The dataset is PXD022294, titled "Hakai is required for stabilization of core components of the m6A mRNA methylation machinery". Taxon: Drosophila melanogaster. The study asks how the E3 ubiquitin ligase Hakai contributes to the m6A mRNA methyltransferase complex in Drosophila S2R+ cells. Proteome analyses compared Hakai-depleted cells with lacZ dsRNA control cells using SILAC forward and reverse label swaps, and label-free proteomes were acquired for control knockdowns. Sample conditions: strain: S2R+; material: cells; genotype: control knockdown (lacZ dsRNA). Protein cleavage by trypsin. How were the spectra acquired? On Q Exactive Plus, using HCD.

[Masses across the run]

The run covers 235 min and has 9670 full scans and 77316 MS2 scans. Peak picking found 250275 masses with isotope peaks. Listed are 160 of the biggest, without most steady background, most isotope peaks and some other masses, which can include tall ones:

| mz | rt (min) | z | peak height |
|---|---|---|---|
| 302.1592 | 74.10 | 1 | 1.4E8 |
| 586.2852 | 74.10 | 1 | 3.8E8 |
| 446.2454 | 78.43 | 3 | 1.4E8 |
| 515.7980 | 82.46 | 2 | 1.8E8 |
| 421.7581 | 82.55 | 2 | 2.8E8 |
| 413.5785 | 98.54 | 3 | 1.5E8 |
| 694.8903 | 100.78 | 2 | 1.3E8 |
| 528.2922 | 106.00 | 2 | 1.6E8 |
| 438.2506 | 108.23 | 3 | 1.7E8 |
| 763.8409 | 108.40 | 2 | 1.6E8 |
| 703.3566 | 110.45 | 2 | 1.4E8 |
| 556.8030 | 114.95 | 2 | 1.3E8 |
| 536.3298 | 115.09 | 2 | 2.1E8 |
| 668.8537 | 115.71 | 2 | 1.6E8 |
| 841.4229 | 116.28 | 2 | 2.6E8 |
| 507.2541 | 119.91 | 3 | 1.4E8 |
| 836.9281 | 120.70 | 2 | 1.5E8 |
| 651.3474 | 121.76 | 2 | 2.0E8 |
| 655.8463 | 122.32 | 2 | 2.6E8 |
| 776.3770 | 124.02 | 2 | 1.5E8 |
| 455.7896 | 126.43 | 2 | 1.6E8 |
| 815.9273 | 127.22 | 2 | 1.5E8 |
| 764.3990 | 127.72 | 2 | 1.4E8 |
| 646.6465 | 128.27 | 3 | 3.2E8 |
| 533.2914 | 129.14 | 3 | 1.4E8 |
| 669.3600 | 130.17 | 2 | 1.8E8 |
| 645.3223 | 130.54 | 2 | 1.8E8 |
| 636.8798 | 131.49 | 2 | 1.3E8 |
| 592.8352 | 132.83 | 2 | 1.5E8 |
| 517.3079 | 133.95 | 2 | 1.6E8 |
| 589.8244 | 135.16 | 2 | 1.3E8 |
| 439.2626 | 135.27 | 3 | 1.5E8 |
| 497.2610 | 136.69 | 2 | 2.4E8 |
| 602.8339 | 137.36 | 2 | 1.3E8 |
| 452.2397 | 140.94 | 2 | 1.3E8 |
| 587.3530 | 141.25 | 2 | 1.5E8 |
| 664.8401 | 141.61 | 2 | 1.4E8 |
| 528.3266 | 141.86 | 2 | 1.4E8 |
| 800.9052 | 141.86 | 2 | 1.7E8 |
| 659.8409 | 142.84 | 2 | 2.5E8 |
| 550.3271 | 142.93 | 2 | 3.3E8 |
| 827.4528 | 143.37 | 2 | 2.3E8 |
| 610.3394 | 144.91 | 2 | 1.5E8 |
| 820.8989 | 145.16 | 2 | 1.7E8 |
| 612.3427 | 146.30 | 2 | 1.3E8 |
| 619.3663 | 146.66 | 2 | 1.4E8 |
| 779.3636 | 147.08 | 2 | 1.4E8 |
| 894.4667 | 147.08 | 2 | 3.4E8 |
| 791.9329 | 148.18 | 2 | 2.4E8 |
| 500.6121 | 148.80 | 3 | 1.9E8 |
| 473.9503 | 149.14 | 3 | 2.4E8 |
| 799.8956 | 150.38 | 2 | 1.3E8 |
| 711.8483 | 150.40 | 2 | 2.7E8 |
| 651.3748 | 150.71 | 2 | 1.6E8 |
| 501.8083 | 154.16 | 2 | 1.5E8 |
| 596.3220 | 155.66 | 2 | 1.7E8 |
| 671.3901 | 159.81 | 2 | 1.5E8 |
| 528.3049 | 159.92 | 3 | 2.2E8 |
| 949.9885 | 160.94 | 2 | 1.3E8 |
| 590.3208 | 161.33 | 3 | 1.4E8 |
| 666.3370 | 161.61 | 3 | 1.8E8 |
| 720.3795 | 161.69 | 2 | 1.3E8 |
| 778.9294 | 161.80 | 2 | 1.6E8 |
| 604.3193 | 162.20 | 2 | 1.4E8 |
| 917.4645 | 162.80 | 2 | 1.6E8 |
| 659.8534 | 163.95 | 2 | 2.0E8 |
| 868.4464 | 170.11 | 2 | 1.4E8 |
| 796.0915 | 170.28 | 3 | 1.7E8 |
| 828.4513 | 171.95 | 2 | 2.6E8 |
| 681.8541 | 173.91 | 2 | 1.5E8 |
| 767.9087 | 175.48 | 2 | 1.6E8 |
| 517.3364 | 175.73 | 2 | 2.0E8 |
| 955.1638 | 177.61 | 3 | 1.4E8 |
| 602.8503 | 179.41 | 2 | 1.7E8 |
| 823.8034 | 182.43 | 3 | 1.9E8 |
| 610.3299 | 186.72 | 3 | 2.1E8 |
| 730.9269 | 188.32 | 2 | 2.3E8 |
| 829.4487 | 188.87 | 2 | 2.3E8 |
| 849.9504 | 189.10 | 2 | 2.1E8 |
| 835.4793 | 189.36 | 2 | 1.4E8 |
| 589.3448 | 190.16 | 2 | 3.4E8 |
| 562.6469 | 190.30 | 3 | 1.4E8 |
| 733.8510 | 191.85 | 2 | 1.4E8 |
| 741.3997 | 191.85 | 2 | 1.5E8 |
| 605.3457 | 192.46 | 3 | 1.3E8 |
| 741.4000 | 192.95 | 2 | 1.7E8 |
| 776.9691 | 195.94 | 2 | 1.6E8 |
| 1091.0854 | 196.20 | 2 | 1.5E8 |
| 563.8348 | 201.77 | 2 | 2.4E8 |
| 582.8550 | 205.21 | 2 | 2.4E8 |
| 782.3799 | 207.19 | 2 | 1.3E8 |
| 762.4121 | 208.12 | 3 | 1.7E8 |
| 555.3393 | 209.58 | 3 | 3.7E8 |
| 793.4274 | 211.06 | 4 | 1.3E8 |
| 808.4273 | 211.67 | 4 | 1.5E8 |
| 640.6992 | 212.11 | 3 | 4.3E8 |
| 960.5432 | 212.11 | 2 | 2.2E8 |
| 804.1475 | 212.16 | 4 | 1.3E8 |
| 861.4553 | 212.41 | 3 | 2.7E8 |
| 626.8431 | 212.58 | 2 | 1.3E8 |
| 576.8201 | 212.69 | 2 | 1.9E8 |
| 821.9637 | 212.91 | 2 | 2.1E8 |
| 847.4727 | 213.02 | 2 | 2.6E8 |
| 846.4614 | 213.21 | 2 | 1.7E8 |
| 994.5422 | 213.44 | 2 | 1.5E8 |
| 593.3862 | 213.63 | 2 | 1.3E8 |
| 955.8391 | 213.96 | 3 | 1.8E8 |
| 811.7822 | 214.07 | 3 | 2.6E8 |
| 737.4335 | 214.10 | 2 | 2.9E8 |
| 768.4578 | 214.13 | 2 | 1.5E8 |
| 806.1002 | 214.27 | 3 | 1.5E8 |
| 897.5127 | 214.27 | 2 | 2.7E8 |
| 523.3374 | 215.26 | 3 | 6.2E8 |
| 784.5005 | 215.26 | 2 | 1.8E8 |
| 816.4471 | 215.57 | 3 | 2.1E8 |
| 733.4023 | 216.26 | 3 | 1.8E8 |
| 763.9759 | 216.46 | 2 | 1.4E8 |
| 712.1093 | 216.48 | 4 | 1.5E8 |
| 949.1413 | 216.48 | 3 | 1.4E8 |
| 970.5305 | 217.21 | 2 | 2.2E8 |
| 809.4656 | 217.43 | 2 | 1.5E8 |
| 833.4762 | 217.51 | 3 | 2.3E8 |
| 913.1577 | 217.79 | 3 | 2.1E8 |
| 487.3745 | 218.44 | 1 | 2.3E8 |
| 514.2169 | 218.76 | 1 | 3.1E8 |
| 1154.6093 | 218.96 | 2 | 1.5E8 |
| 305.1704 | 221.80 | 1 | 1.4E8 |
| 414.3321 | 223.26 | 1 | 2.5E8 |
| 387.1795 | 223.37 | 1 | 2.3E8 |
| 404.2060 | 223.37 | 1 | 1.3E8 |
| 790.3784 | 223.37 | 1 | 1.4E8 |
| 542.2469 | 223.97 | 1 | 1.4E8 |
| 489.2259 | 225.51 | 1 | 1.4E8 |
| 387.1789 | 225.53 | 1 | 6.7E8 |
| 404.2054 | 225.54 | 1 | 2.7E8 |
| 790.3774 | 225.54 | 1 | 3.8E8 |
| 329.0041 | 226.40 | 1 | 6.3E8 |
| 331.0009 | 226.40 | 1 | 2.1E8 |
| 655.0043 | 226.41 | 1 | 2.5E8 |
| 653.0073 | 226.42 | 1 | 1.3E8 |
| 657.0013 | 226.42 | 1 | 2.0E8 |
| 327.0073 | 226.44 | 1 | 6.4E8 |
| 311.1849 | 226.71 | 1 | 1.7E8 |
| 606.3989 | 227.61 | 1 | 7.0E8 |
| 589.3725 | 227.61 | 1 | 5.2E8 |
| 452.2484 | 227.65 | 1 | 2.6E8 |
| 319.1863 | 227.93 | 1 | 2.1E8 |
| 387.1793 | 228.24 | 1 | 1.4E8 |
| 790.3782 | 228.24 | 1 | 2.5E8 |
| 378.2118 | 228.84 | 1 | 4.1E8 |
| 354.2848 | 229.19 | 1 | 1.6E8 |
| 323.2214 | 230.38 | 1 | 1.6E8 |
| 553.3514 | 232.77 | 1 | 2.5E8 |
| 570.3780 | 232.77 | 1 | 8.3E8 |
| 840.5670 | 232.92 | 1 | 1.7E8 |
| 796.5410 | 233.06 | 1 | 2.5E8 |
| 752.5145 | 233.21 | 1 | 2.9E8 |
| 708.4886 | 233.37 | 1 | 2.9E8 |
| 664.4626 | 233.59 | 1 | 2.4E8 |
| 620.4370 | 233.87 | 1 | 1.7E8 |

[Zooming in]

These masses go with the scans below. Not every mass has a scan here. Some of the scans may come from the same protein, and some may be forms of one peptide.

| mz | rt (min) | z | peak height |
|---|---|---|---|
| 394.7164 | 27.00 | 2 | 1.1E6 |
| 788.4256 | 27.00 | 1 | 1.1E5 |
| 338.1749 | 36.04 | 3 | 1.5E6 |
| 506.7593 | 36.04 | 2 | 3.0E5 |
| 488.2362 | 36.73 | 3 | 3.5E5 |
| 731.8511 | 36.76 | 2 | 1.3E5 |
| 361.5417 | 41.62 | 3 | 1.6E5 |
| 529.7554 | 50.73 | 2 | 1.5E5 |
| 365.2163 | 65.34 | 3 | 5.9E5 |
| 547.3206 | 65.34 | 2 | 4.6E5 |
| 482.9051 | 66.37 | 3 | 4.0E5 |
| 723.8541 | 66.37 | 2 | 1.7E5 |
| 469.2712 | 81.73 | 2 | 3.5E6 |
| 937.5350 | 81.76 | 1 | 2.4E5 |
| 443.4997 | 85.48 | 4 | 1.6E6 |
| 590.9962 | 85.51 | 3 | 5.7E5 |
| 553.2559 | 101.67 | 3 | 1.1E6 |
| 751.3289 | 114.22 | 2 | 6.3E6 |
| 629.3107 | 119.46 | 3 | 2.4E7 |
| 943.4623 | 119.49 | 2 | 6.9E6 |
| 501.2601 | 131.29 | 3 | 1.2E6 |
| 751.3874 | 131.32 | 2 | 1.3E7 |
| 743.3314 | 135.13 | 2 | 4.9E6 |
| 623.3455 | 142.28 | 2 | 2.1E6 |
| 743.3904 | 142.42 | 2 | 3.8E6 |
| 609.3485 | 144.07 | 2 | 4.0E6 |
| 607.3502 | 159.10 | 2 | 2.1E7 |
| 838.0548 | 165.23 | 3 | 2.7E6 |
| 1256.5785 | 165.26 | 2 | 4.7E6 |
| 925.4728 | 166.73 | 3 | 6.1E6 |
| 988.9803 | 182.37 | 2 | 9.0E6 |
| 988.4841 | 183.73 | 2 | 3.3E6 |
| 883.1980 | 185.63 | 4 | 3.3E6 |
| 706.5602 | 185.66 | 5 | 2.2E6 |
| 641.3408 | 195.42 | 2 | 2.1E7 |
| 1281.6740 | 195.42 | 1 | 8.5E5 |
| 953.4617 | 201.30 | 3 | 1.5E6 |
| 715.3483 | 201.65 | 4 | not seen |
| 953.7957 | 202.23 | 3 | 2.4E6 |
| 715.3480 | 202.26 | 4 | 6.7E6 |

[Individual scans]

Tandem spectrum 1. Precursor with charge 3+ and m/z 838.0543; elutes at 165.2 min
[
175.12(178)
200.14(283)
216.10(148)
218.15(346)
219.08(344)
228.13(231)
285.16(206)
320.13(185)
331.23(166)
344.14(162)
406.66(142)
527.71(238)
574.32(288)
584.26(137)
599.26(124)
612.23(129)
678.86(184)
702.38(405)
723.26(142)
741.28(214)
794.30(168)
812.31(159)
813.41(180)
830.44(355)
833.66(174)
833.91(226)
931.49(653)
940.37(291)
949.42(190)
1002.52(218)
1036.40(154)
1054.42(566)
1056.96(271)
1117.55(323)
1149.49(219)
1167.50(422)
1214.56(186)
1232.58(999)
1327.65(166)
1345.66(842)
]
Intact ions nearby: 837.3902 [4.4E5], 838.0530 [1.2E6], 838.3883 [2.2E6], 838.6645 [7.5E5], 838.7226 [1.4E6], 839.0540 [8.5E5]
Ranked matches:
1. AM(+15.99)TYEEAQNIIDDATQQNEIAK - very high
Peak annotations: 200.14 y2-H2O; 218.15 y2; 219.08 b2; 228.13 internal NI; 320.13 b3; 331.23 y3; 344.14 internal IDD; 574.32 y5; 612.23 b5; 702.38 y6; 723.26 b6-H2O; 741.28 b6; 794.30 b7-H2O; 812.31 b7; 813.41 y7-NH3; 830.44 y7; 931.49 y8; 940.37 b8; 1002.52 y9; 1036.40 b9-H2O; 1054.42 b9; 1117.55 y10; 1149.49 b10-H2O; 1167.50 b10; 1214.56 y11-H2O; 1232.58 y11; 1327.65 y12-H2O; 1345.66 y12

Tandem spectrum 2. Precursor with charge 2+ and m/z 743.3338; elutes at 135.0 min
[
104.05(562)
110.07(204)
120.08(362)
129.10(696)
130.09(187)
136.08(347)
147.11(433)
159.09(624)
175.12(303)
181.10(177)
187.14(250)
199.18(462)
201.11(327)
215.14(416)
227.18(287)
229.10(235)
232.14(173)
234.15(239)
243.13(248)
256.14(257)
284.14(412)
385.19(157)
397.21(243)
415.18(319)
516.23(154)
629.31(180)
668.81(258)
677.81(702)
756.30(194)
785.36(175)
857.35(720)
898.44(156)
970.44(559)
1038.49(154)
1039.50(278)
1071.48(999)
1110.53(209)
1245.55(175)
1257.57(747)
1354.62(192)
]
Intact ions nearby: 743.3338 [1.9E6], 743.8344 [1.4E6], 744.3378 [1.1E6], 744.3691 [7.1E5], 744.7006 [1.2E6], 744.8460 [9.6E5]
Ranked matches:
1. MPWTITDEDYSK - very high
Peak annotations: 104.05 M immonium; 129.10 y1-H2O; 130.09 y1-NH3; 136.08 Y immonium; 147.11 y1; 159.09 W immonium; 187.14 internal TI-CO; 201.11 a2; 215.14 internal TI; 229.10 b2; 234.15 y2; 256.14 internal PW-CO; 284.14 internal PW; 385.19 internal PWT; 397.21 y3; 415.18 b3; 516.23 b4; 629.31 b5; 668.81 y11-H2O^2+; 677.81 y11^2+; 756.30 y6; 857.35 y7; 970.44 y8; 1071.48 y9; 1257.57 y10; 1354.62 y11

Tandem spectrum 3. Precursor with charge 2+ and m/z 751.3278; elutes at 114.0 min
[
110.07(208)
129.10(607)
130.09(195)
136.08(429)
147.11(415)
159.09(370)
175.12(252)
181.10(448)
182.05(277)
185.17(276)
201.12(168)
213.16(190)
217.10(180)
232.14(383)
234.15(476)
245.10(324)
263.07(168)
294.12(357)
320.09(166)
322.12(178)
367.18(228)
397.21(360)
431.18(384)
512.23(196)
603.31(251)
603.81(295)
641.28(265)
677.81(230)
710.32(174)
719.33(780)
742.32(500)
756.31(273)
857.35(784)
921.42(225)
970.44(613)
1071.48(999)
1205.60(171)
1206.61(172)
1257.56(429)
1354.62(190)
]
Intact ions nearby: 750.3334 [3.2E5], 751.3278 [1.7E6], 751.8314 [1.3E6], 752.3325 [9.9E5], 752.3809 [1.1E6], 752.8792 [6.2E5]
Relative to scan 2, this peptide measures about 15.99 Da heavier. Shared peaks include that scan's y3, y6, y7, y8, y9, y10, y11 and y11^2+. Shifted by that mass: scan 2's b2 to 245.10, b3 to 431.18.
Ranked matches:
1. M(+15.99)PWTITDEDYSK - very high
Peak annotations: 129.10 y1-H2O; 130.09 y1-NH3; 136.08 Y immonium; 147.11 y1; 159.09 W immonium; 181.10 b2-CH4SO; 217.10 a2; 234.15 y2; 245.10 b2; 367.18 b3-CH4SO; 397.21 y3; 431.18 b3; 512.23 y4; 641.28 y5; 677.81 y11^2+; 719.33 precursor-CH4SO^2+; 742.32 precursor-H2O^2+; 756.31 y6; 857.35 y7; 970.44 y8; 1071.48 y9; 1257.56 y10; 1354.62 y11

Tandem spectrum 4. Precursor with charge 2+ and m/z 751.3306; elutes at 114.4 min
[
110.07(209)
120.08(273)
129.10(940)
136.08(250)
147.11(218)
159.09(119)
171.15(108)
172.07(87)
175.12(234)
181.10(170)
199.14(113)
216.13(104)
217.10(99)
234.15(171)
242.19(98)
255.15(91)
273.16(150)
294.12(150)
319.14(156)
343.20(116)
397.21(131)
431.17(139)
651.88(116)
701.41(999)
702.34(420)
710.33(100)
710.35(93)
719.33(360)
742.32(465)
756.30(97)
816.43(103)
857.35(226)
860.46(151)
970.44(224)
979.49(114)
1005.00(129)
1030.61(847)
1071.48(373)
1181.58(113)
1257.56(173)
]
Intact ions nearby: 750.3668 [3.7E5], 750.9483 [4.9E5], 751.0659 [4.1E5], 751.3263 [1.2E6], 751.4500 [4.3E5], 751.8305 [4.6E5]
The same precursor as scan 3 and at about the same time. Recurring here: scan 3's y1, y2, y3, y6, y7, y8, y9 and y10.
Ranked matches:
1. M(+15.99)PWTITDEDYSK - very high
Peak annotations: 129.10 y1-H2O; 136.08 Y immonium; 147.11 y1; 159.09 W immonium; 181.10 b2-CH4SO; 216.13 y2-H2O; 217.10 a2; 234.15 y2; 397.21 y3; 431.17 b3; 719.33 precursor-CH4SO^2+; 742.32 precursor-H2O^2+; 756.30 y6; 857.35 y7; 970.44 y8; 1071.48 y9; 1257.56 y10

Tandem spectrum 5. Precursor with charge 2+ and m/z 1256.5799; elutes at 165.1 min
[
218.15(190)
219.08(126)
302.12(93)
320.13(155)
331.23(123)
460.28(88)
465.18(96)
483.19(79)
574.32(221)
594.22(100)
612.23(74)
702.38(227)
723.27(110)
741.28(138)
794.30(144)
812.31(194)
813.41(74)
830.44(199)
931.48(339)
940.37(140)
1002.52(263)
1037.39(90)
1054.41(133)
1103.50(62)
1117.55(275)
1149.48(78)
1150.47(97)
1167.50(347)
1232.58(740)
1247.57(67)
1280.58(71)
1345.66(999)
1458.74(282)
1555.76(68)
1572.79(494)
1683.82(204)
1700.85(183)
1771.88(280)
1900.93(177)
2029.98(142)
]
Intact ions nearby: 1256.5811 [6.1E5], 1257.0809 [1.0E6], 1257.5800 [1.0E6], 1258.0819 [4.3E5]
Same neutral mass as scan 1, in a different charge state and at about the same time. The peaks in common include scan 1's y5, y6, y7, y8, y9, y10, y11 and y12.
Ranked matches:
1. AM(+15.99)TYEEAQNIIDDATQQNEIAK - very high
Peak annotations: 218.15 y2; 219.08 b2; 302.12 b3-H2O; 320.13 b3; 331.23 y3; 460.28 y4; 465.18 b4-H2O; 483.19 b4; 574.32 y5; 594.22 b5-H2O; 612.23 b5; 702.38 y6; 723.27 b6-H2O; 741.28 b6; 794.30 b7-H2O; 812.31 b7; 813.41 y7-NH3; 830.44 y7; 931.48 y8; 940.37 b8; 1002.52 y9; 1037.39 b9-NH3; 1054.41 b9; 1103.50 b10-CH4SO; 1117.55 y10; 1149.48 b10-H2O; 1150.47 b10-NH3; 1167.50 b10; 1232.58 y11; 1247.57 precursor-H2O^2+; 1280.58 b11; 1345.66 y12; 1458.74 y13; 1555.76 y14-NH3; 1572.79 y14; 1683.82 y15-NH3; 1700.85 y15; 1771.88 y16; 1900.93 y17; 2029.98 y18

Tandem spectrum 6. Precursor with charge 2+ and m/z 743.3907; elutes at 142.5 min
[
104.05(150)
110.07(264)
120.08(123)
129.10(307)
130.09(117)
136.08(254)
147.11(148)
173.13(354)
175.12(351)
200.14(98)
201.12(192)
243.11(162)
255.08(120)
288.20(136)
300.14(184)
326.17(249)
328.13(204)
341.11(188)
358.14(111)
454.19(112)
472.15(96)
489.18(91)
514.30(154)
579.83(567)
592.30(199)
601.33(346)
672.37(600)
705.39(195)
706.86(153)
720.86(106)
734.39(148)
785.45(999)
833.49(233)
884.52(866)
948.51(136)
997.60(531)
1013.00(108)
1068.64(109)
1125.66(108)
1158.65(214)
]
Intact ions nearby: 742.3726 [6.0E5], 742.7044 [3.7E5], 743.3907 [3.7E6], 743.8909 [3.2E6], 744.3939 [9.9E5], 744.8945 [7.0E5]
Ranked matches:
1. MDNGALVLASPEIR - very high
Peak annotations: 104.05 M immonium; 175.12 y1; 243.11 internal NGA; 288.20 y2; 358.14 internal DNGA; 472.15 b5-NH3; 489.18 b5; 514.30 y4; 601.33 y5; 672.37 y6; 734.39 precursor-H2O^2+; 785.45 y7; 884.52 y8; 997.60 y9; 1068.64 y10; 1125.66 y11

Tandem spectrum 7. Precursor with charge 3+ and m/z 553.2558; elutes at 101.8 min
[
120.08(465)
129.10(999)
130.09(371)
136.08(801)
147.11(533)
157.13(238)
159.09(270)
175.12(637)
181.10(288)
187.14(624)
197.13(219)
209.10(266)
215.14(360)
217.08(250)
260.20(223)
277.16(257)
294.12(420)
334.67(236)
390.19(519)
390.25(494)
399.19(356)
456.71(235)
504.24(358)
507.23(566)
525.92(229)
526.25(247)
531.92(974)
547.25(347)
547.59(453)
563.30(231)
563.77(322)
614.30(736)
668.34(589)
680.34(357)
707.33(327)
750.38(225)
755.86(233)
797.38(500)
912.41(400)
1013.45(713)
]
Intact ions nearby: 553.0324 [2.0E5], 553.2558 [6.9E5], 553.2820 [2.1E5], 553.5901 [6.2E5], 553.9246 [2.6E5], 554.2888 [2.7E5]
Relative to scan 4, the neutral mass is about 156.10 Da heavier. Moved by the same mass: that scan's y2 to 390.25 (y3 here), y6 to 912.41 (y7 here), y7 to 1013.45 (y8 here).
Ranked matches:
1. M(+15.99)PWTITDEDYSKR - very high
Peak annotations: 136.08 Y immonium; 159.09 W immonium; 175.12 y1; 181.10 b2-CH4SO; 187.14 internal TI-CO; 197.13 internal TI-H2O; 215.14 internal TI; 217.08 internal TD; 277.16 y4^2+; 334.67 y5^2+; 390.19 y6-H2O^2+; 390.25 y3; 399.19 y6^2+; 456.71 y7^2+; 504.24 y12^3+; 507.23 y8^2+; 531.92 precursor-CH4SO^3+; 547.25 precursor-H2O^3+; 547.59 precursor-NH3^3+; 563.77 y9^2+; 614.30 y10^2+; 668.34 y5; 707.33 y11^2+; 755.86 y12^2+; 797.38 y6; 912.41 y7; 1013.45 y8

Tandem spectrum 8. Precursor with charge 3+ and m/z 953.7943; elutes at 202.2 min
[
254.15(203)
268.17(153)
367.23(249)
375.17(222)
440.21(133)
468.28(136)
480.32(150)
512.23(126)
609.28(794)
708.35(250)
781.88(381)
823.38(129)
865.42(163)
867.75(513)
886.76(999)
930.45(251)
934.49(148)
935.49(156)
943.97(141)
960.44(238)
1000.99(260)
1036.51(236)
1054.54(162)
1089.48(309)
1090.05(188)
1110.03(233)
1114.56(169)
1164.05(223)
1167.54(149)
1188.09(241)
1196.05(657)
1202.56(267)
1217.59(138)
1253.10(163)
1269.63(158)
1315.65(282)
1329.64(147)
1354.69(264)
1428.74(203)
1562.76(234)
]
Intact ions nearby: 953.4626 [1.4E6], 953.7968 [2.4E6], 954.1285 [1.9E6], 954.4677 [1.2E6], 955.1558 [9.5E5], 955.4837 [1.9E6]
Ranked matches:
1. SLGPLGDM(+15.99)ATENEVILLEHDVPHC(+125.05)K picked at isotope +1 - very high
Peak annotations: 268.17 internal LGP; 375.17 y2; 468.28 b5; 512.23 y3; 609.28 y4; 708.35 y5; 823.38 y6; 867.75 y22^3+; 886.76 y23^3+; 960.44 y7; 1000.99 y16^2+; 1036.51 y17^2+; 1089.48 y8; 1110.03 y18^2+; 1164.05 y20-CH4SO^2+; 1167.54 y19^2+; 1196.05 y20^2+; 1202.56 y9; 1315.65 y10; 1329.64 y23^2+; 1428.74 y11

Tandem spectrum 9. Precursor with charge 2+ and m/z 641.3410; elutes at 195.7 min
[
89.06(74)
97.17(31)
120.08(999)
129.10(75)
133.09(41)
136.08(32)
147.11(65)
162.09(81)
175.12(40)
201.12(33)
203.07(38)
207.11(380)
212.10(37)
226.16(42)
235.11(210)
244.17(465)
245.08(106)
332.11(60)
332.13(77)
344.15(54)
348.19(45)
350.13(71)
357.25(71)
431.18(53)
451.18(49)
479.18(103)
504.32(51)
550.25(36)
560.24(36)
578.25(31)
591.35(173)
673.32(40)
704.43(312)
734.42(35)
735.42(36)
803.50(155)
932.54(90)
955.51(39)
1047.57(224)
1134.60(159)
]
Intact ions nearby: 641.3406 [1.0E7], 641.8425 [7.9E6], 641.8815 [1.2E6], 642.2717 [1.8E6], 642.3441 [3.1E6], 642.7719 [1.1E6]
Ranked matches:
1. FSDEVLSFLPK - very high
Peak annotations: 120.08 F immonium; 129.10 y1-H2O; 147.11 y1; 201.12 internal LS; 203.07 internal SD; 207.11 a2; 226.16 y2-H2O; 235.11 b2; 244.17 y2; 245.08 internal DE; 332.11 internal SDE; 332.13 b3-H2O; 344.15 internal DEV; 348.19 internal LSF; 350.13 b3; 357.25 y3; 431.18 internal SDEV; 451.18 a4; 479.18 b4; 504.32 y4; 550.25 a5; 560.24 b5-H2O; 578.25 b5; 591.35 y5; 673.32 b6-H2O; 704.43 y6; 803.50 y7; 932.54 y8; 1047.57 y9; 1134.60 y10

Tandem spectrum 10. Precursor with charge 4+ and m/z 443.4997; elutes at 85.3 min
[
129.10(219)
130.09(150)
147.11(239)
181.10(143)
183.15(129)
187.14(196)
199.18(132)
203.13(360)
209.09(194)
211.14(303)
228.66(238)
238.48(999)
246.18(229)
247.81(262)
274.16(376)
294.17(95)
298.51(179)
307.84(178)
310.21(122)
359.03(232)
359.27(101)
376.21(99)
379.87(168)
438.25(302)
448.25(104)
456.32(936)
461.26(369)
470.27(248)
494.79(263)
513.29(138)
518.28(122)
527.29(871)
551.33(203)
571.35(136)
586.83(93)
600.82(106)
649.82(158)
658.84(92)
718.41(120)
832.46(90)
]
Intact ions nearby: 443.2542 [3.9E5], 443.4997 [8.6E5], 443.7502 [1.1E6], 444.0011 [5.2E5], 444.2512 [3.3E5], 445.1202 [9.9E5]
Ranked matches:
1. RHPRPPPTNFDPLVK - very high
Peak annotations: 129.10 y1-H2O; 130.09 y1-NH3; 147.11 y1; 183.15 internal PL-CO; 211.14 internal PL; 228.66 y4^2+; 246.18 y2; 247.81 b6^3+; 274.16 b4^2+; 294.17 b2; 310.21 internal PLV; 359.27 y3; 456.32 y4; 461.26 b8-H2O^2+; 470.27 b8^2+; 518.28 b9-H2O^2+; 527.29 b9^2+; 571.35 y5; 600.82 b10^2+; 649.82 b11-NH3^2+; 718.41 y6; 832.46 y7

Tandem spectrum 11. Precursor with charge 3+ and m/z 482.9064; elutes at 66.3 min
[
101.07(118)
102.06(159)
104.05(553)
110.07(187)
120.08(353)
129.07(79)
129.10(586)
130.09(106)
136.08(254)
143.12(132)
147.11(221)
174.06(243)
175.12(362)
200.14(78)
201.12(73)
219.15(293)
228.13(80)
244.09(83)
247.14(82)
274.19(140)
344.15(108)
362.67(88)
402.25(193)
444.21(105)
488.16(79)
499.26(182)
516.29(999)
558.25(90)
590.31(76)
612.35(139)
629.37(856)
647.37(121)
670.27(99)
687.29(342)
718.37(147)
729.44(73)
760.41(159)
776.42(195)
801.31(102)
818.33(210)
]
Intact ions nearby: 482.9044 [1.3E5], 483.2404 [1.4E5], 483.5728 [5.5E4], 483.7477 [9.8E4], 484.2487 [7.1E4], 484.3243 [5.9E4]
Ranked matches:
1. AKDENEMLNQVR - very high
Peak annotations: 101.07 Q immonium; 102.06 E immonium; 104.05 M immonium; 175.12 y1; 200.14 b2; 228.13 internal LN; 244.09 internal EN; 274.19 y2; 344.15 b6^2+; 402.25 y3; 444.21 b4; 488.16 internal DENE; 499.26 y4-NH3; 516.29 y4; 558.25 b5; 612.35 y5-NH3; 629.37 y5; 670.27 b6-NH3; 687.29 b6; 760.41 y6; 801.31 b7-NH3; 818.33 b7

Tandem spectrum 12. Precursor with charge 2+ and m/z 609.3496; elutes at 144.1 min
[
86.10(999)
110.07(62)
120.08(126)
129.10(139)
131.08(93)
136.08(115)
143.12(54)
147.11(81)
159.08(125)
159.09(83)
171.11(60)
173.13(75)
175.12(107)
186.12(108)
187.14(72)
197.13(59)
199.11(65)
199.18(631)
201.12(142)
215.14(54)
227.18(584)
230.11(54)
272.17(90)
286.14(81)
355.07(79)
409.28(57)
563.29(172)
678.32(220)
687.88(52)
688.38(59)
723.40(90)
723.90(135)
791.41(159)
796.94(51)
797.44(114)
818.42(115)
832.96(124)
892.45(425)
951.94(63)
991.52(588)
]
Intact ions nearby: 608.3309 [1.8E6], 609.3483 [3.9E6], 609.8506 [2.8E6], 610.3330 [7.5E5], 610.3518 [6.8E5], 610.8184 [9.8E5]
Ranked matches:
1. IIVTIDTW(+3.99)PR - high
Peak annotations: 86.10 L/I immonium; 159.09 W immonium; 173.13 internal VT-CO; 175.12 y1; 187.14 internal TI-CO; 197.13 internal TI-H2O; 199.18 a2; 201.12 internal VT; 215.14 internal TI; 227.18 b2; 272.17 y2; 409.28 b4-H2O; 563.29 y4; 678.32 y5; 791.41 y6; 892.45 y7; 991.52 y8

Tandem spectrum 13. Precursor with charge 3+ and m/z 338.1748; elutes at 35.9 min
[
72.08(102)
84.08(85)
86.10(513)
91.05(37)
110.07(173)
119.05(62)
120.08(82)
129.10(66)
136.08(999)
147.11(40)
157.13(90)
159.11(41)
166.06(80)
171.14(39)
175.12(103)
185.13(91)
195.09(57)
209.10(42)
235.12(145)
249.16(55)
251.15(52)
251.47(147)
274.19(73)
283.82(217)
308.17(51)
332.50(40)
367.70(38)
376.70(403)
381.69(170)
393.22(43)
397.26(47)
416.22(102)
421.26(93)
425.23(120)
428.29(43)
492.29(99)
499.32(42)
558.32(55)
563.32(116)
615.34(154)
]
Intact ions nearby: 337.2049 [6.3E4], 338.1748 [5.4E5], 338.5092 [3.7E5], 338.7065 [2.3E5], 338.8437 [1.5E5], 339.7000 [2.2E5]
Ranked matches:
1. YPHGHFVR - very high
Peak annotations: 72.08 V immonium; 110.07 H immonium; 120.08 F immonium; 136.08 Y immonium; 175.12 y1; 195.09 internal HG; 235.12 internal PH; 251.47 y6^3+; 274.19 y2; 283.82 y7^3+; 308.17 y5^2+; 332.50 precursor-NH3^3+; 376.70 y6^2+; 421.26 y3; 425.23 y7^2+; 558.32 y4; 615.34 y5

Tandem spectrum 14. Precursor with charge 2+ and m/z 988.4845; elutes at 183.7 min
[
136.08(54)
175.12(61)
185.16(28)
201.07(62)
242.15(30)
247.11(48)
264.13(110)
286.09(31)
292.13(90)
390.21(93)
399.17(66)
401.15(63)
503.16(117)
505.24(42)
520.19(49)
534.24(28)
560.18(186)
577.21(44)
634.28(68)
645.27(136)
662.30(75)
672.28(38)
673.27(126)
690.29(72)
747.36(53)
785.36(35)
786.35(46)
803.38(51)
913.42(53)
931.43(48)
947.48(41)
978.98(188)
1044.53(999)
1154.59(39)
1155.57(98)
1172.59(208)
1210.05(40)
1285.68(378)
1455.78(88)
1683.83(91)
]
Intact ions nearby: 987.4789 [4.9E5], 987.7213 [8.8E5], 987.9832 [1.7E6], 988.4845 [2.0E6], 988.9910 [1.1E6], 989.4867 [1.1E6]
Ranked matches:
1. QYC(+125.05)GILQPSLIEDTNR picked at isotope +1 - very high
Peak annotations: 136.08 Y immonium; 175.12 y1; 242.15 internal LQ; 264.13 a2; 286.09 internal C(+125.05)G; 292.13 b2; 390.21 y3; 399.17 internal C(+125.05)GI; 503.16 b3-NH3; 505.24 y4; 520.19 b3; 560.18 b4-NH3; 577.21 b4; 634.28 y5; 662.30 a5; 672.28 b5-H2O; 673.27 b5-NH3; 690.29 b5; 747.36 y6; 785.36 b6-H2O; 786.35 b6-NH3; 803.38 b6; 913.42 b7-H2O; 931.43 b7; 947.48 y8; 978.98 precursor-H2O^2+; 1044.53 y9; 1154.59 y10-H2O; 1155.57 y10-NH3; 1172.59 y10; 1285.68 y11; 1455.78 y13; 1683.83 y14

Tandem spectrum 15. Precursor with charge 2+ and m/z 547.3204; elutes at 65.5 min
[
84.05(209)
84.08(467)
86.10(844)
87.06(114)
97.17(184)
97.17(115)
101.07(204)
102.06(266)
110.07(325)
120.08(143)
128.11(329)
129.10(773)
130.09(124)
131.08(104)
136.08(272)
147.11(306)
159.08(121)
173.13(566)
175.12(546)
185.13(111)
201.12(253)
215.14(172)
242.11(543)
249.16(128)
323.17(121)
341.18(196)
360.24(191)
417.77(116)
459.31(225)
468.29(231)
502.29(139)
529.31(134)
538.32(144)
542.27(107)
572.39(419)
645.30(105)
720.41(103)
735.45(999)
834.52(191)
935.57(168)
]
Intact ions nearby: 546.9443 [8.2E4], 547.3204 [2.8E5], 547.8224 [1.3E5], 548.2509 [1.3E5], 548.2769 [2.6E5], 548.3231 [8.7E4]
Ranked matches:
1. GTTVYLVGKR - very high
Peak annotations: 84.08 K-NH3 immonium; 86.10 L/I immonium; 131.08 a2; 136.08 Y immonium; 159.08 b2; 173.13 internal TV-CO; 175.12 y1; 201.12 internal TV; 242.11 b3-H2O; 341.18 b4-H2O; 360.24 y3; 417.77 y7^2+; 459.31 y4; 468.29 y8^2+; 538.32 precursor-H2O^2+; 572.39 y5; 735.45 y6; 834.52 y7; 935.57 y8

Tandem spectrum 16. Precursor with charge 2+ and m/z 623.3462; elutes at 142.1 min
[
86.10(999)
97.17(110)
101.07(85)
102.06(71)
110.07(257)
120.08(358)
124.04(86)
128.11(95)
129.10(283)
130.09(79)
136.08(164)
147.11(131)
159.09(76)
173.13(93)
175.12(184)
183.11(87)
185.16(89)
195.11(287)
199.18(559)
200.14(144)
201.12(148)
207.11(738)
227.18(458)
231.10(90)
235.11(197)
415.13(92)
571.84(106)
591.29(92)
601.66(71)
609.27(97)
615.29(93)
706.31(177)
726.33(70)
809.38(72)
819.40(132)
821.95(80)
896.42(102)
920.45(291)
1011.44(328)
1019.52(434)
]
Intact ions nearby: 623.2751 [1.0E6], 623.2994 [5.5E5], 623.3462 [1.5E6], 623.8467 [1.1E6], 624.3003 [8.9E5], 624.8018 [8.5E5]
Compared with scan 12, this peptide measures about 27.99 Da heavier. The peaks in common include scan 12's b2 and y1. Shifted by that mass: that scan's y4 to 591.29, y5 to 706.31, y6 to 819.40, y7 to 920.45, y8 to 1019.52.
Ranked matches:
1. IIVTIDTW(+31.99)PR - high
Peak annotations: 86.10 L/I immonium; 159.09 W immonium; 173.13 internal VT-CO; 175.12 y1; 183.11 internal VT-H2O; 199.18 a2; 201.12 internal VT; 227.18 b2; 591.29 y4; 706.31 y5; 819.40 y6; 920.45 y7; 1019.52 y8

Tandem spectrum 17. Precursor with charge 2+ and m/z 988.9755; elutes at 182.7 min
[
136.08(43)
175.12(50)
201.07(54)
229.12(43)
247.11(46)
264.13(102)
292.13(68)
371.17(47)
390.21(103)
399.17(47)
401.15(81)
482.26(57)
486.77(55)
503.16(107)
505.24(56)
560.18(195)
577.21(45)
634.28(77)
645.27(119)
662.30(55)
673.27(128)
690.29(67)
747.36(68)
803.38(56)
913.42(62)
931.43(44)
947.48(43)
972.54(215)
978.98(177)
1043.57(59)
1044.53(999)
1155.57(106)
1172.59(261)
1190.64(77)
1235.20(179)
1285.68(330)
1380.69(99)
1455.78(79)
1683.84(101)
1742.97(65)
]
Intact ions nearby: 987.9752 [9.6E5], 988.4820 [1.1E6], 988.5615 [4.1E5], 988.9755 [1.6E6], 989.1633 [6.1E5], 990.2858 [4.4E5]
Ranked matches:
1. QYC(+125.05)GILQPSLIEDTNR picked at isotope +2 - high
Peak annotations: 136.08 Y immonium; 175.12 y1; 264.13 a2; 292.13 b2; 390.21 y3; 399.17 internal C(+125.05)GI; 503.16 b3-NH3; 505.24 y4; 560.18 b4-NH3; 577.21 b4; 634.28 y5; 662.30 a5; 673.27 b5-NH3; 690.29 b5; 747.36 y6; 803.38 b6; 913.42 b7-H2O; 931.43 b7; 947.48 y8; 978.98 precursor-H2O^2+; 1044.53 y9; 1155.57 y10-NH3; 1172.59 y10; 1285.68 y11; 1455.78 y13; 1683.84 y14

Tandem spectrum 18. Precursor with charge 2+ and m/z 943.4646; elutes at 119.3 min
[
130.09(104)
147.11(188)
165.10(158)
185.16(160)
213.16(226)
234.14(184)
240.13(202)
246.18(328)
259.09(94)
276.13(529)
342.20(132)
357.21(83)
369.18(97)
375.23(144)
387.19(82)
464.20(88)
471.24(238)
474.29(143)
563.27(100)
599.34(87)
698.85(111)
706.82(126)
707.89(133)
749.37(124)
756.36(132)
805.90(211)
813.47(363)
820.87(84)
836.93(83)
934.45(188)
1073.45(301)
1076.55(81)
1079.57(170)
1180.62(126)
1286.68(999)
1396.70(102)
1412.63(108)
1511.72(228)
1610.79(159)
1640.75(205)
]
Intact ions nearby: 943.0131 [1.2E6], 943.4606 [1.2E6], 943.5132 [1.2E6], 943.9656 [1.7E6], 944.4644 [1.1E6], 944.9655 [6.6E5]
Ranked matches:
1. FQVDSETHEPLEVEVK - very high
Peak annotations: 130.09 y1-NH3; 147.11 y1; 246.18 y2; 276.13 b2; 342.20 internal LEV; 357.21 y3-H2O; 375.23 y3; 464.20 b8-NH3^2+; 471.24 internal LEVE; 474.29 y4; 698.85 y12^2+; 706.82 b12^2+; 756.36 b13^2+; 805.90 y14^2+; 813.47 y7; 820.87 b14^2+; 934.45 precursor-H2O^2+; 1073.45 b9; 1079.57 y9; 1180.62 y10; 1396.70 y12; 1412.63 b12; 1511.72 b13; 1610.79 y14; 1640.75 b14

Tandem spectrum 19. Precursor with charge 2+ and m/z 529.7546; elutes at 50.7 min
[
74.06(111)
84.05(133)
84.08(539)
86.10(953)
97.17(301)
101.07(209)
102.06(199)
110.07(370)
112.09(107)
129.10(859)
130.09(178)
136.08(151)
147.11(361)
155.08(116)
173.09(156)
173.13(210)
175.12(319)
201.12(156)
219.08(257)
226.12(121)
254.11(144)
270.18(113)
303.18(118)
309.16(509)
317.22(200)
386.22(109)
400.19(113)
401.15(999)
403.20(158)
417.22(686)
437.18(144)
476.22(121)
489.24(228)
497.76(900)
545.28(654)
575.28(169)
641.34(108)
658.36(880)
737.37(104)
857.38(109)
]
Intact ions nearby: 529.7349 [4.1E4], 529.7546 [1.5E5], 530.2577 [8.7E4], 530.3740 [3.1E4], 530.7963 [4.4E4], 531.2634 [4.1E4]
Ranked matches:
1. (-17.03)-QAAM(+15.99)LQNQR - very high
Peak annotations: 84.05 a1; 86.10 L/I immonium; 101.07 Q immonium; 112.09 R-NH3 immonium; 155.08 a2; 175.12 y1; 219.08 internal AM(+15.99); 226.12 a3; 254.11 b3; 303.18 y2; 400.19 y3-NH3; 401.15 b4; 403.20 y6^2+; 417.22 y3; 497.76 precursor-CH4SO^2+; 545.28 y4; 641.34 y5-NH3; 658.36 y5

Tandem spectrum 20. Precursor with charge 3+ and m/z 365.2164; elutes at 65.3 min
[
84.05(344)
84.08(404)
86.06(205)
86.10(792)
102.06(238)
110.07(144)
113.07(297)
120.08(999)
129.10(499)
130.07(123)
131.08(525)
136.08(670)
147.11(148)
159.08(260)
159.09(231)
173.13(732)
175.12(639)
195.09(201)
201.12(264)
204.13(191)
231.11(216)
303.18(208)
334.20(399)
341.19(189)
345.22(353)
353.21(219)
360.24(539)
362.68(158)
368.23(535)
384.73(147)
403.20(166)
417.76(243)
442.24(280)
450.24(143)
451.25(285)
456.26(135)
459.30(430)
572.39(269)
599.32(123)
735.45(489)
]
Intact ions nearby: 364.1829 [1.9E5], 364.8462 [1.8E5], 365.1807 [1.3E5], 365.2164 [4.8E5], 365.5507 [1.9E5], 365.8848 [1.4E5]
The same neutral mass as scan 15, at another charge and at about the same time. The peaks in common include that scan's b2, y1, y3, y4, y5, y6 and y7^2+.
Ranked matches:
1. GTTVYLVGKR - very high
Peak annotations: 84.08 K-NH3 immonium; 86.10 L/I immonium; 131.08 a2; 136.08 Y immonium; 159.08 b2; 173.13 internal TV-CO; 175.12 y1; 201.12 internal TV; 360.24 y3; 368.23 y6^2+; 417.76 y7^2+; 459.30 y4; 572.39 y5; 735.45 y6

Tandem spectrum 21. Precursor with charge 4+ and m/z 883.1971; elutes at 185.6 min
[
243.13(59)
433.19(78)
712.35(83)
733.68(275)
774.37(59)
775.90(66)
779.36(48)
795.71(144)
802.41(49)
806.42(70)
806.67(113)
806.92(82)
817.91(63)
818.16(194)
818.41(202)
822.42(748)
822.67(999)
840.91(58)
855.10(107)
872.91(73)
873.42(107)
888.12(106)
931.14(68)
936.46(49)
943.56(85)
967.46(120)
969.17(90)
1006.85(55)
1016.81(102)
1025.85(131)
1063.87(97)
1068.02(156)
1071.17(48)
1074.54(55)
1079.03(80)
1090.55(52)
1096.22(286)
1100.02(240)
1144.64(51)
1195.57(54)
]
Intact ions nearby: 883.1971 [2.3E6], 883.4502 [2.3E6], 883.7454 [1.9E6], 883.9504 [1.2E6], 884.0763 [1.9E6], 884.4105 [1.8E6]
Ranked matches:
1. ELPNGNLEVGVHIADVSHFIRPGNALDM(+15.99)EAAAR picked at isotope +1 - low
Peak annotations: 243.13 b2; 822.42 y31^4+; 822.67 y31^4+ M+1; 855.10 y24^3+; 888.12 y25^3+; 931.14 y26^3+; 936.46 y17^2+; 1006.85 y28^3+; 1025.85 y29^3+; 1063.87 y30^3+; 1079.03 y20^2+; 1096.22 y31^3+

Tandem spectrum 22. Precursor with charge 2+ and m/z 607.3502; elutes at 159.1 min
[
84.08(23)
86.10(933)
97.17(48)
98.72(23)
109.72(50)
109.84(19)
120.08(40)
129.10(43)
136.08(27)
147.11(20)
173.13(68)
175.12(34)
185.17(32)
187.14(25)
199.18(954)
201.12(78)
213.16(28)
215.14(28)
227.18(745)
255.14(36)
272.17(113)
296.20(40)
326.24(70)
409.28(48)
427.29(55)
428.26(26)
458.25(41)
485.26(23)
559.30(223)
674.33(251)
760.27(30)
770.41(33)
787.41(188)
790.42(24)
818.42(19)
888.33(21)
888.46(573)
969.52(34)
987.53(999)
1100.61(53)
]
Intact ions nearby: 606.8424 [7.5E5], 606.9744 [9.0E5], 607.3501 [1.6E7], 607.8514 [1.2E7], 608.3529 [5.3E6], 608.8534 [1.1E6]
Against scan 12, this peptide measures about 4.00 Da lighter. The peaks in common include scan 12's b2, y1 and y2. Shifted by that mass: that scan's y4 to 559.30, y5 to 674.33, y6 to 787.41, y7 to 888.46, y8 to 987.53.
Ranked matches:
1. IIVTIDTWPR - very high
Peak annotations: 86.10 L/I immonium; 173.13 internal VT-CO; 175.12 y1; 185.17 internal IV-CO; 187.14 internal TI-CO; 199.18 a2; 201.12 internal VT; 213.16 internal IV; 215.14 internal TI; 227.18 b2; 255.14 y2-NH3; 272.17 y2; 326.24 b3; 409.28 b4-H2O; 427.29 b4; 458.25 y3; 485.26 y8-H2O^2+; 559.30 y4; 674.33 y5; 787.41 y6; 888.46 y7; 969.52 y8-H2O; 987.53 y8; 1100.61 y9

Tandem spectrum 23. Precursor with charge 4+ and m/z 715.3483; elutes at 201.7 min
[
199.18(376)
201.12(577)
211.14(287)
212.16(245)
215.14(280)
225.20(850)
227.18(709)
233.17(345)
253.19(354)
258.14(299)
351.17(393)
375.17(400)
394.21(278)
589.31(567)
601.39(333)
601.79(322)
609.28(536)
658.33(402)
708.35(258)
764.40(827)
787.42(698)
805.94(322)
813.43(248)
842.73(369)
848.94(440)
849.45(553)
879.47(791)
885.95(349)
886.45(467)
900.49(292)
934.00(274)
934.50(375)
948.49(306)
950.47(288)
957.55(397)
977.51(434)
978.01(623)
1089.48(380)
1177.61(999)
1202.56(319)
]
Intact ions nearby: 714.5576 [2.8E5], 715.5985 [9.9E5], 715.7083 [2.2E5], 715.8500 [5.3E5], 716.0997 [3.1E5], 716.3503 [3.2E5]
Ranked matches:
1. SLGPLGDM(+15.99)ATENEVILLEHDVPHC(+125.05)K - high
Peak annotations: 201.12 b2; 258.14 b3; 375.17 y2; 601.79 y9^2+; 609.28 y4; 658.33 y10^2+; 708.35 y5; 764.40 y12^2+; 885.95 y14^2+; 886.45 y14^2+ M+1; 950.47 y15^2+; 1089.48 y8; 1202.56 y9

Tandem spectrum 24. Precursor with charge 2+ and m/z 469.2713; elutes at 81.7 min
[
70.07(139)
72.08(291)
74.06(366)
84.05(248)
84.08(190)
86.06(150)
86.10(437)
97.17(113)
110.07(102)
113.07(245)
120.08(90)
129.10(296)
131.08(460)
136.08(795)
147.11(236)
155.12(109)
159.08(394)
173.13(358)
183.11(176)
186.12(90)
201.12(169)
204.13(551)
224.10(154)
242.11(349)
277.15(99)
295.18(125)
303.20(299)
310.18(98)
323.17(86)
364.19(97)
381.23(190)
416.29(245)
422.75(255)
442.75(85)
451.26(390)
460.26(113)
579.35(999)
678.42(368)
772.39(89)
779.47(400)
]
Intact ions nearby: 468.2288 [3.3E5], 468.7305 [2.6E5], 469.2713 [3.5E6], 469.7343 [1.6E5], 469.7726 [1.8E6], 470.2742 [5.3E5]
Relative to scan 15, this peptide measures about 156.10 Da lighter. The peaks in common include that scan's b2. Shifted by that mass: scan 15's y3 to 204.13 (y2 here), y4 to 303.20 (y3 here), y5 to 416.29 (y4 here), y6 to 579.35 (y5 here), y7 to 678.42 (y6 here).
Ranked matches:
1. GTTVYLVGK - very high
Peak annotations: 72.08 V immonium; 74.06 T immonium; 84.08 K-NH3 immonium; 86.10 L/I immonium; 129.10 y1-H2O; 131.08 a2; 136.08 Y immonium; 147.11 y1; 159.08 b2; 173.13 internal TV-CO; 183.11 internal TV-H2O; 186.12 y2-H2O; 201.12 internal TV; 204.13 y2; 242.11 b3-H2O; 277.15 internal YL; 303.20 y3; 364.19 internal TVY; 381.23 y7-H2O^2+; 416.29 y4; 460.26 precursor-H2O^2+; 579.35 y5; 678.42 y6; 779.47 y7

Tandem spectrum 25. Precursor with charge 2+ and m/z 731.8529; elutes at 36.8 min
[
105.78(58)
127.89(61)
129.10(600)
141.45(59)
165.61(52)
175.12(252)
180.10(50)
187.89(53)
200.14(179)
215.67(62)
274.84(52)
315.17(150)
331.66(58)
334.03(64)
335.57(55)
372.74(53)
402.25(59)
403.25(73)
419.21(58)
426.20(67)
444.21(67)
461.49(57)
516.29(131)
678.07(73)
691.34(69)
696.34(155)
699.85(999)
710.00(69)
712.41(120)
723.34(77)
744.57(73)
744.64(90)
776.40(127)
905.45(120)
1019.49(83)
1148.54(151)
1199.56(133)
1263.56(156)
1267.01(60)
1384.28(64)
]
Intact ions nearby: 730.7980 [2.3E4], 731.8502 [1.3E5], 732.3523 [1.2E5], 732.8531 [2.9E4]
Compared with scan 11, this peptide measures about 15.99 Da heavier. Shared peaks include that scan's b2, b4, y1, y3 and y4. Shifted by that mass: that scan's y6 to 776.40.
Ranked matches:
1. AKDENEM(+15.99)LNQVR - very high
Peak annotations: 175.12 y1; 200.14 b2; 315.17 b3; 402.25 y3; 426.20 b4-H2O; 444.21 b4; 516.29 y4; 696.34 y11^2+; 699.85 precursor-CH4SO^2+; 712.41 y6-CH4SO; 723.34 precursor-NH3^2+; 776.40 y6; 905.45 y7; 1019.49 y8; 1148.54 y9; 1199.56 y10-CH4SO; 1263.56 y10

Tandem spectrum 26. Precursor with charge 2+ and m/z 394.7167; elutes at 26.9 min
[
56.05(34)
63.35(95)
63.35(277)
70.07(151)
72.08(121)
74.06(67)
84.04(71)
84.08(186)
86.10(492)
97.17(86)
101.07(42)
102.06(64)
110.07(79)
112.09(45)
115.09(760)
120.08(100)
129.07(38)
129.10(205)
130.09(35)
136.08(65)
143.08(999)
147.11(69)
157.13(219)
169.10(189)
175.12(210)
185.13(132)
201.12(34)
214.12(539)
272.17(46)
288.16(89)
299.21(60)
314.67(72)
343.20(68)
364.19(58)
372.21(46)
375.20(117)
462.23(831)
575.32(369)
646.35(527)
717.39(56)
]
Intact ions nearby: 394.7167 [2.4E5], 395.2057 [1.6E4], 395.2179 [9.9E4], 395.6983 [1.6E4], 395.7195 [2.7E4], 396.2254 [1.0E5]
Ranked matches:
1. AAALSAER - very high
Peak annotations: 84.04 E-H2O immonium; 86.10 L/I immonium; 102.06 E immonium; 112.09 R-NH3 immonium; 115.09 a2; 143.08 b2; 157.13 internal AL-CO; 175.12 y1; 185.13 internal AL; 201.12 internal LS; 214.12 b3; 288.16 y5^2+; 314.67 y6-H2O^2+; 343.20 internal AALS; 375.20 y3; 462.23 y4; 575.32 y5; 646.35 y6; 717.39 y7

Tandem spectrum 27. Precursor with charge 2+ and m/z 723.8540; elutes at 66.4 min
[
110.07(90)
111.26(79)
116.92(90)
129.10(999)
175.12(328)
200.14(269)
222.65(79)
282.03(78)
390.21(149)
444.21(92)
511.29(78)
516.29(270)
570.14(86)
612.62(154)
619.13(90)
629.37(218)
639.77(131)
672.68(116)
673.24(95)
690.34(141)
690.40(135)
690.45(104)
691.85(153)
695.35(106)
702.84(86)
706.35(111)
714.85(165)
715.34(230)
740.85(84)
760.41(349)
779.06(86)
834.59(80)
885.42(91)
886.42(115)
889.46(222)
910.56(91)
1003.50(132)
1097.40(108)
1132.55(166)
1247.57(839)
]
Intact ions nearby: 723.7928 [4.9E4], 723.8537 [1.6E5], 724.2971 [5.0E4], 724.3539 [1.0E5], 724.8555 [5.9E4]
The same neutral mass as scan 11, at another charge and at about the same time. Shared peaks include that scan's b2, b4, y1, y4, y5 and y6.
Ranked matches:
1. AKDENEMLNQVR - very high
Peak annotations: 175.12 y1; 200.14 b2; 444.21 b4; 516.29 y4; 629.37 y5; 714.85 precursor-H2O^2+; 715.34 precursor-NH3^2+; 760.41 y6; 889.46 y7; 1003.50 y8; 1132.55 y9; 1247.57 y10

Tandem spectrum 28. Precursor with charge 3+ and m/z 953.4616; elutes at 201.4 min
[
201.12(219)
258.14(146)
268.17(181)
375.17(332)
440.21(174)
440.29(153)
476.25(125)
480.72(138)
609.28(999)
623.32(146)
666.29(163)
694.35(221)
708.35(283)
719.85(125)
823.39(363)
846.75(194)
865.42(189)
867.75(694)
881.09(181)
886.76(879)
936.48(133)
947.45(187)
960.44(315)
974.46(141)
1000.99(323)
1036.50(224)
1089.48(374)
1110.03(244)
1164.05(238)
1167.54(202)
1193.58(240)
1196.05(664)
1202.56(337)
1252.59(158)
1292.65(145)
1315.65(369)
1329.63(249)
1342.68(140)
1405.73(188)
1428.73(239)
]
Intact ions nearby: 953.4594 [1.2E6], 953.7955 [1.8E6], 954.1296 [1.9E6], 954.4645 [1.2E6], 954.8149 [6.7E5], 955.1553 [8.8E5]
The same neutral mass as scan 23, at another charge and at about the same time. The peaks in common include that scan's b2, b3, y2, y4, y5, y8 and y9.
Ranked matches:
1. SLGPLGDM(+15.99)ATENEVILLEHDVPHC(+125.05)K - very high
Peak annotations: 201.12 b2; 258.14 b3; 268.17 internal LGP; 375.17 y2; 480.72 y7^2+; 609.28 y4; 708.35 y5; 867.75 y22^3+; 886.76 y23^3+; 947.45 precursor-H2O^3+; 960.44 y7; 1000.99 y16^2+; 1036.50 y17^2+; 1089.48 y8; 1110.03 y18^2+; 1164.05 y20-CH4SO^2+; 1167.54 y19^2+; 1196.05 y20^2+; 1202.56 y9; 1252.59 y21^2+; 1315.65 y10; 1329.63 y23^2+; 1428.73 y11

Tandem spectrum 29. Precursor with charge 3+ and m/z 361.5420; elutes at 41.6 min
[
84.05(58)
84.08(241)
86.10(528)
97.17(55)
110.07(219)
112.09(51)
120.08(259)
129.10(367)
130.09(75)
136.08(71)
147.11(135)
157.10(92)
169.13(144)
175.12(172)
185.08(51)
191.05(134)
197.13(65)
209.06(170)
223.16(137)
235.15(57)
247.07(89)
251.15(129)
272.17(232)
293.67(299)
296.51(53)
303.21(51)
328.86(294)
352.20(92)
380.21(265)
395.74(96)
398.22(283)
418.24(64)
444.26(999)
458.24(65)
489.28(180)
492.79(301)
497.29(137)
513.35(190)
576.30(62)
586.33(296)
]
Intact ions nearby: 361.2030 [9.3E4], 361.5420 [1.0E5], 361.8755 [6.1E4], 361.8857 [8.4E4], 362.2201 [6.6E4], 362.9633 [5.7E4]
Ranked matches:
1. HIFVPADRK - very high
Peak annotations: 84.08 K-NH3 immonium; 86.10 L/I immonium; 110.07 H immonium; 112.09 R-NH3 immonium; 120.08 F immonium; 129.10 y1-H2O; 130.09 y1-NH3; 147.11 y1; 169.13 internal VP-CO; 197.13 internal VP; 223.16 a2; 251.15 b2; 293.67 y5^2+; 303.21 y2; 380.21 b3-H2O; 398.22 b3; 418.24 y3; 489.28 y4; 497.29 b4; 586.33 y5

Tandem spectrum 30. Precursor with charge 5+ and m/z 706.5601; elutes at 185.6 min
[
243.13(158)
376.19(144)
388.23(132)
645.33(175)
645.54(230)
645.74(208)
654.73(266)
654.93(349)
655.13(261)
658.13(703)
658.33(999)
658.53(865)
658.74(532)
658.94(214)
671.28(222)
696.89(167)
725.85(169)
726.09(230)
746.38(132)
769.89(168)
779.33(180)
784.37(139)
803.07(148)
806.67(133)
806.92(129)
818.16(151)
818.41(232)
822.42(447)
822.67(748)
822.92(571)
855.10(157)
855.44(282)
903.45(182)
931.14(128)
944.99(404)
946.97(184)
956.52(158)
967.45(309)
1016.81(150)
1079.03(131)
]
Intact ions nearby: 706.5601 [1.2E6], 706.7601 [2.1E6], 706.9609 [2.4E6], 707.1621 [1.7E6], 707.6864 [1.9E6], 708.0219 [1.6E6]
Ranked matches:
1. ELPNGNLEVGVHIADVSHFIRPGNALDM(+15.99)EAAAR - low
Peak annotations: 243.13 b2; 388.23 y4; 658.13 y31^5+; 658.33 y31^5+ M+1; 658.53 y31^5+ M+2; 658.74 y31^5+ M+3; 779.33 y7; 803.07 y22^3+; 855.10 y24^3+; 855.44 y24^3+ M+1; 931.14 y26^3+; 1079.03 y20^2+

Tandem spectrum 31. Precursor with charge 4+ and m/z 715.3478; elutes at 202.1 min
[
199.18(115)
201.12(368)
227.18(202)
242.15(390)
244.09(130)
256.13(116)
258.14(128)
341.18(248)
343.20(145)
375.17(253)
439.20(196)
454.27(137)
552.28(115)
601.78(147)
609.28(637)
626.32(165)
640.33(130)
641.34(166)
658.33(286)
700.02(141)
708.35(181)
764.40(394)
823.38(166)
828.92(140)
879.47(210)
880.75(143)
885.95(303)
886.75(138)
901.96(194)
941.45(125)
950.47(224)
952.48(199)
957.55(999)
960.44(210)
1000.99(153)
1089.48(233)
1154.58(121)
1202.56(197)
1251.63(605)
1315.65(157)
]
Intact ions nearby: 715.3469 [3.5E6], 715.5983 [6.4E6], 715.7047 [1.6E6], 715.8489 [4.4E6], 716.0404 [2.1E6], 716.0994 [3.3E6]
Same neutral mass as scan 28, in a different charge state. Shared peaks include that scan's y4, y5, y7, y8, y9, y10, y16^2+ and y23^3+.
Ranked matches:
1. SLGPLGDM(+15.99)ATENEVILLEHDVPHC(+125.05)K - very high
Peak annotations: 199.18 internal IL-CO; 201.12 b2; 227.18 internal IL; 244.09 internal EN; 258.14 b3; 375.17 y2; 601.78 y9^2+; 609.28 y4; 640.33 b7; 658.33 y10^2+; 708.35 y5; 764.40 y12^2+; 823.38 y6; 828.92 y13^2+; 885.95 y14^2+; 886.75 y23^3+; 950.47 y15^2+; 960.44 y7; 1000.99 y16^2+; 1089.48 y8; 1202.56 y9; 1315.65 y10

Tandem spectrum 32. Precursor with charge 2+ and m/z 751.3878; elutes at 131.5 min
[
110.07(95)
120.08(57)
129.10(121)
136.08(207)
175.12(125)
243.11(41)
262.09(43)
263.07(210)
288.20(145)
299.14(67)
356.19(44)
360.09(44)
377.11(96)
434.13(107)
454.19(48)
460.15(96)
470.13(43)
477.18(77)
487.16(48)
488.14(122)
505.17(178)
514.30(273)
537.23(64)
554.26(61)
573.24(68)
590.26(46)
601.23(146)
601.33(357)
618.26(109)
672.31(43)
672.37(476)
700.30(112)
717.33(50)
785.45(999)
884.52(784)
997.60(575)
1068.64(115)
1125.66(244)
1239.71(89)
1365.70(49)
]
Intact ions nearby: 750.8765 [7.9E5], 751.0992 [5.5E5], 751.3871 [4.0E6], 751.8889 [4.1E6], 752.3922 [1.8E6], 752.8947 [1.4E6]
Compared with scan 6, the neutral mass is about 15.99 Da heavier. Shared peaks include that scan's y4, y5, y6, y7, y8, y9, y10 and y11. Moved by the same mass: that scan's b5 to 505.17.
Ranked matches:
1. M(+15.99)DNGALVLASPEIR - very high
Peak annotations: 175.12 y1; 243.11 internal NGA; 263.07 b2; 288.20 y2; 356.19 internal NGAL; 360.09 b3-NH3; 377.11 b3; 434.13 b4; 477.18 a5; 487.16 b5-H2O; 488.14 b5-NH3; 505.17 b5; 514.30 y4; 554.26 b6-CH4SO; 590.26 a6; 601.23 b6-NH3; 601.33 y5; 618.26 b6; 672.37 y6; 700.30 b7-NH3; 717.33 b7; 785.45 y7; 884.52 y8; 997.60 y9; 1068.64 y10; 1125.66 y11; 1239.71 y12

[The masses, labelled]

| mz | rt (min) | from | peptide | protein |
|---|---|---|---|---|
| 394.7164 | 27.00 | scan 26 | AAALSAER | Dis3-RA |
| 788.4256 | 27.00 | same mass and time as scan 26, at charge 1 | AAALSAER | Dis3-RA |
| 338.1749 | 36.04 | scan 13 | YPHGHFVR | Dis3-RA |
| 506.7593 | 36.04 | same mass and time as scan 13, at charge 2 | YPHGHFVR | Dis3-RA |
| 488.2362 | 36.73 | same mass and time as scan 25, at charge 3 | AKDENEM(+15.99)LNQVR | Dis3-RA |
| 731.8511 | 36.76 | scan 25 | AKDENEM(+15.99)LNQVR | Dis3-RA |
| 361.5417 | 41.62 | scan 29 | HIFVPADRK | Dis3-RA |
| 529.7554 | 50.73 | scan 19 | (-17.03)-QAAM(+15.99)LQNQR | Dis3-RA |
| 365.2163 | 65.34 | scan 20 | GTTVYLVGKR | Dis3-RA |
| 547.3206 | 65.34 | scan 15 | GTTVYLVGKR | Dis3-RA |
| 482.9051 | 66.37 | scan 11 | AKDENEMLNQVR | Dis3-RA |
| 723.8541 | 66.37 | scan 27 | AKDENEMLNQVR | Dis3-RA |
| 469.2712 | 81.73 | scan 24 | GTTVYLVGK | Dis3-RA |
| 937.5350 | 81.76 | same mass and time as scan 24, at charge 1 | GTTVYLVGK | Dis3-RA |
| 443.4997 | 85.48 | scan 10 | RHPRPPPTNFDPLVK | Dis3-RA |
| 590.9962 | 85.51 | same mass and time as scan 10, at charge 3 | RHPRPPPTNFDPLVK | Dis3-RA |
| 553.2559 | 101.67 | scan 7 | M(+15.99)PWTITDEDYSKR | Dis3-RA |
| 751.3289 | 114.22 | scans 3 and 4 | M(+15.99)PWTITDEDYSK | Dis3-RA |
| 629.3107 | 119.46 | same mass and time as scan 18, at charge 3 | FQVDSETHEPLEVEVK | Dis3-RA |
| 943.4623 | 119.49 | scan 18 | FQVDSETHEPLEVEVK | Dis3-RA |
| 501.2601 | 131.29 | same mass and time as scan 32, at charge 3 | M(+15.99)DNGALVLASPEIR | Dis3-RA |
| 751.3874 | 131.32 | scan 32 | M(+15.99)DNGALVLASPEIR | Dis3-RA |
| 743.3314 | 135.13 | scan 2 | MPWTITDEDYSK | Dis3-RA |
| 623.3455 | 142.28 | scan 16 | IIVTIDTW(+31.99)PR | Dis3-RA |
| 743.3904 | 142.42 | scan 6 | MDNGALVLASPEIR | Dis3-RA |
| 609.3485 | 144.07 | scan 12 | IIVTIDTW(+3.99)PR | Dis3-RA |
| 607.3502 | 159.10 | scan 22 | IIVTIDTWPR | Dis3-RA |
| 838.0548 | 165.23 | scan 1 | AM(+15.99)TYEEAQNIIDDATQQNEIAK | Dis3-RA |
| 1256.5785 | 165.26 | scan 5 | AM(+15.99)TYEEAQNIIDDATQQNEIAK | Dis3-RA |
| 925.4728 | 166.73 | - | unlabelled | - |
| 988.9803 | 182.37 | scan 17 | QYC(+125.05)GILQPSLIEDTNR picked at isotope +2 | Dis3-RA |
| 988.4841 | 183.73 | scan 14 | QYC(+125.05)GILQPSLIEDTNR picked at isotope +1 | Dis3-RA |
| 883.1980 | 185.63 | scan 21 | ELPNGNLEVGVHIADVSHFIRPGNALDM(+15.99)EAAAR picked at isotope +1 (only a guess) | Dis3-RA, if the peptide is right |
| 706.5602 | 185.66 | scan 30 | ELPNGNLEVGVHIADVSHFIRPGNALDM(+15.99)EAAAR (uncertain) | Dis3-RA, if the peptide is right |
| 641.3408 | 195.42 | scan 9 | FSDEVLSFLPK | Dis3-RA |
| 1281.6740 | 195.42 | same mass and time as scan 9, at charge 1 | FSDEVLSFLPK | Dis3-RA |
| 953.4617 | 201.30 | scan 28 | SLGPLGDM(+15.99)ATENEVILLEHDVPHC(+125.05)K | Dis3-RA |
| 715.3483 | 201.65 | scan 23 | SLGPLGDM(+15.99)ATENEVILLEHDVPHC(+125.05)K | Dis3-RA |
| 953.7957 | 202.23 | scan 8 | SLGPLGDM(+15.99)ATENEVILLEHDVPHC(+125.05)K picked at isotope +1 | Dis3-RA |
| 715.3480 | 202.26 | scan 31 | SLGPLGDM(+15.99)ATENEVILLEHDVPHC(+125.05)K | Dis3-RA |

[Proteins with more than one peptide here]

- Scans 1, 2, 3, 4, 5, 6, 7, 8, 9, 10, 11, 12, 13, 14, 15, 16, 17, 18, 19, 20, 22, 23, 24, 25, 26, 27, 28, 29, 31 and 32: 17 peptides of Exosome complex exonuclease RRP44 (Dis3-RA, I1WYH0). These scans cover residues 350-369, 385-409, 419-437, 441-497, 557-566, 617-638, 655-684 and 720-734 of its 1005 residues. Scans 21 and 30 may belong here too.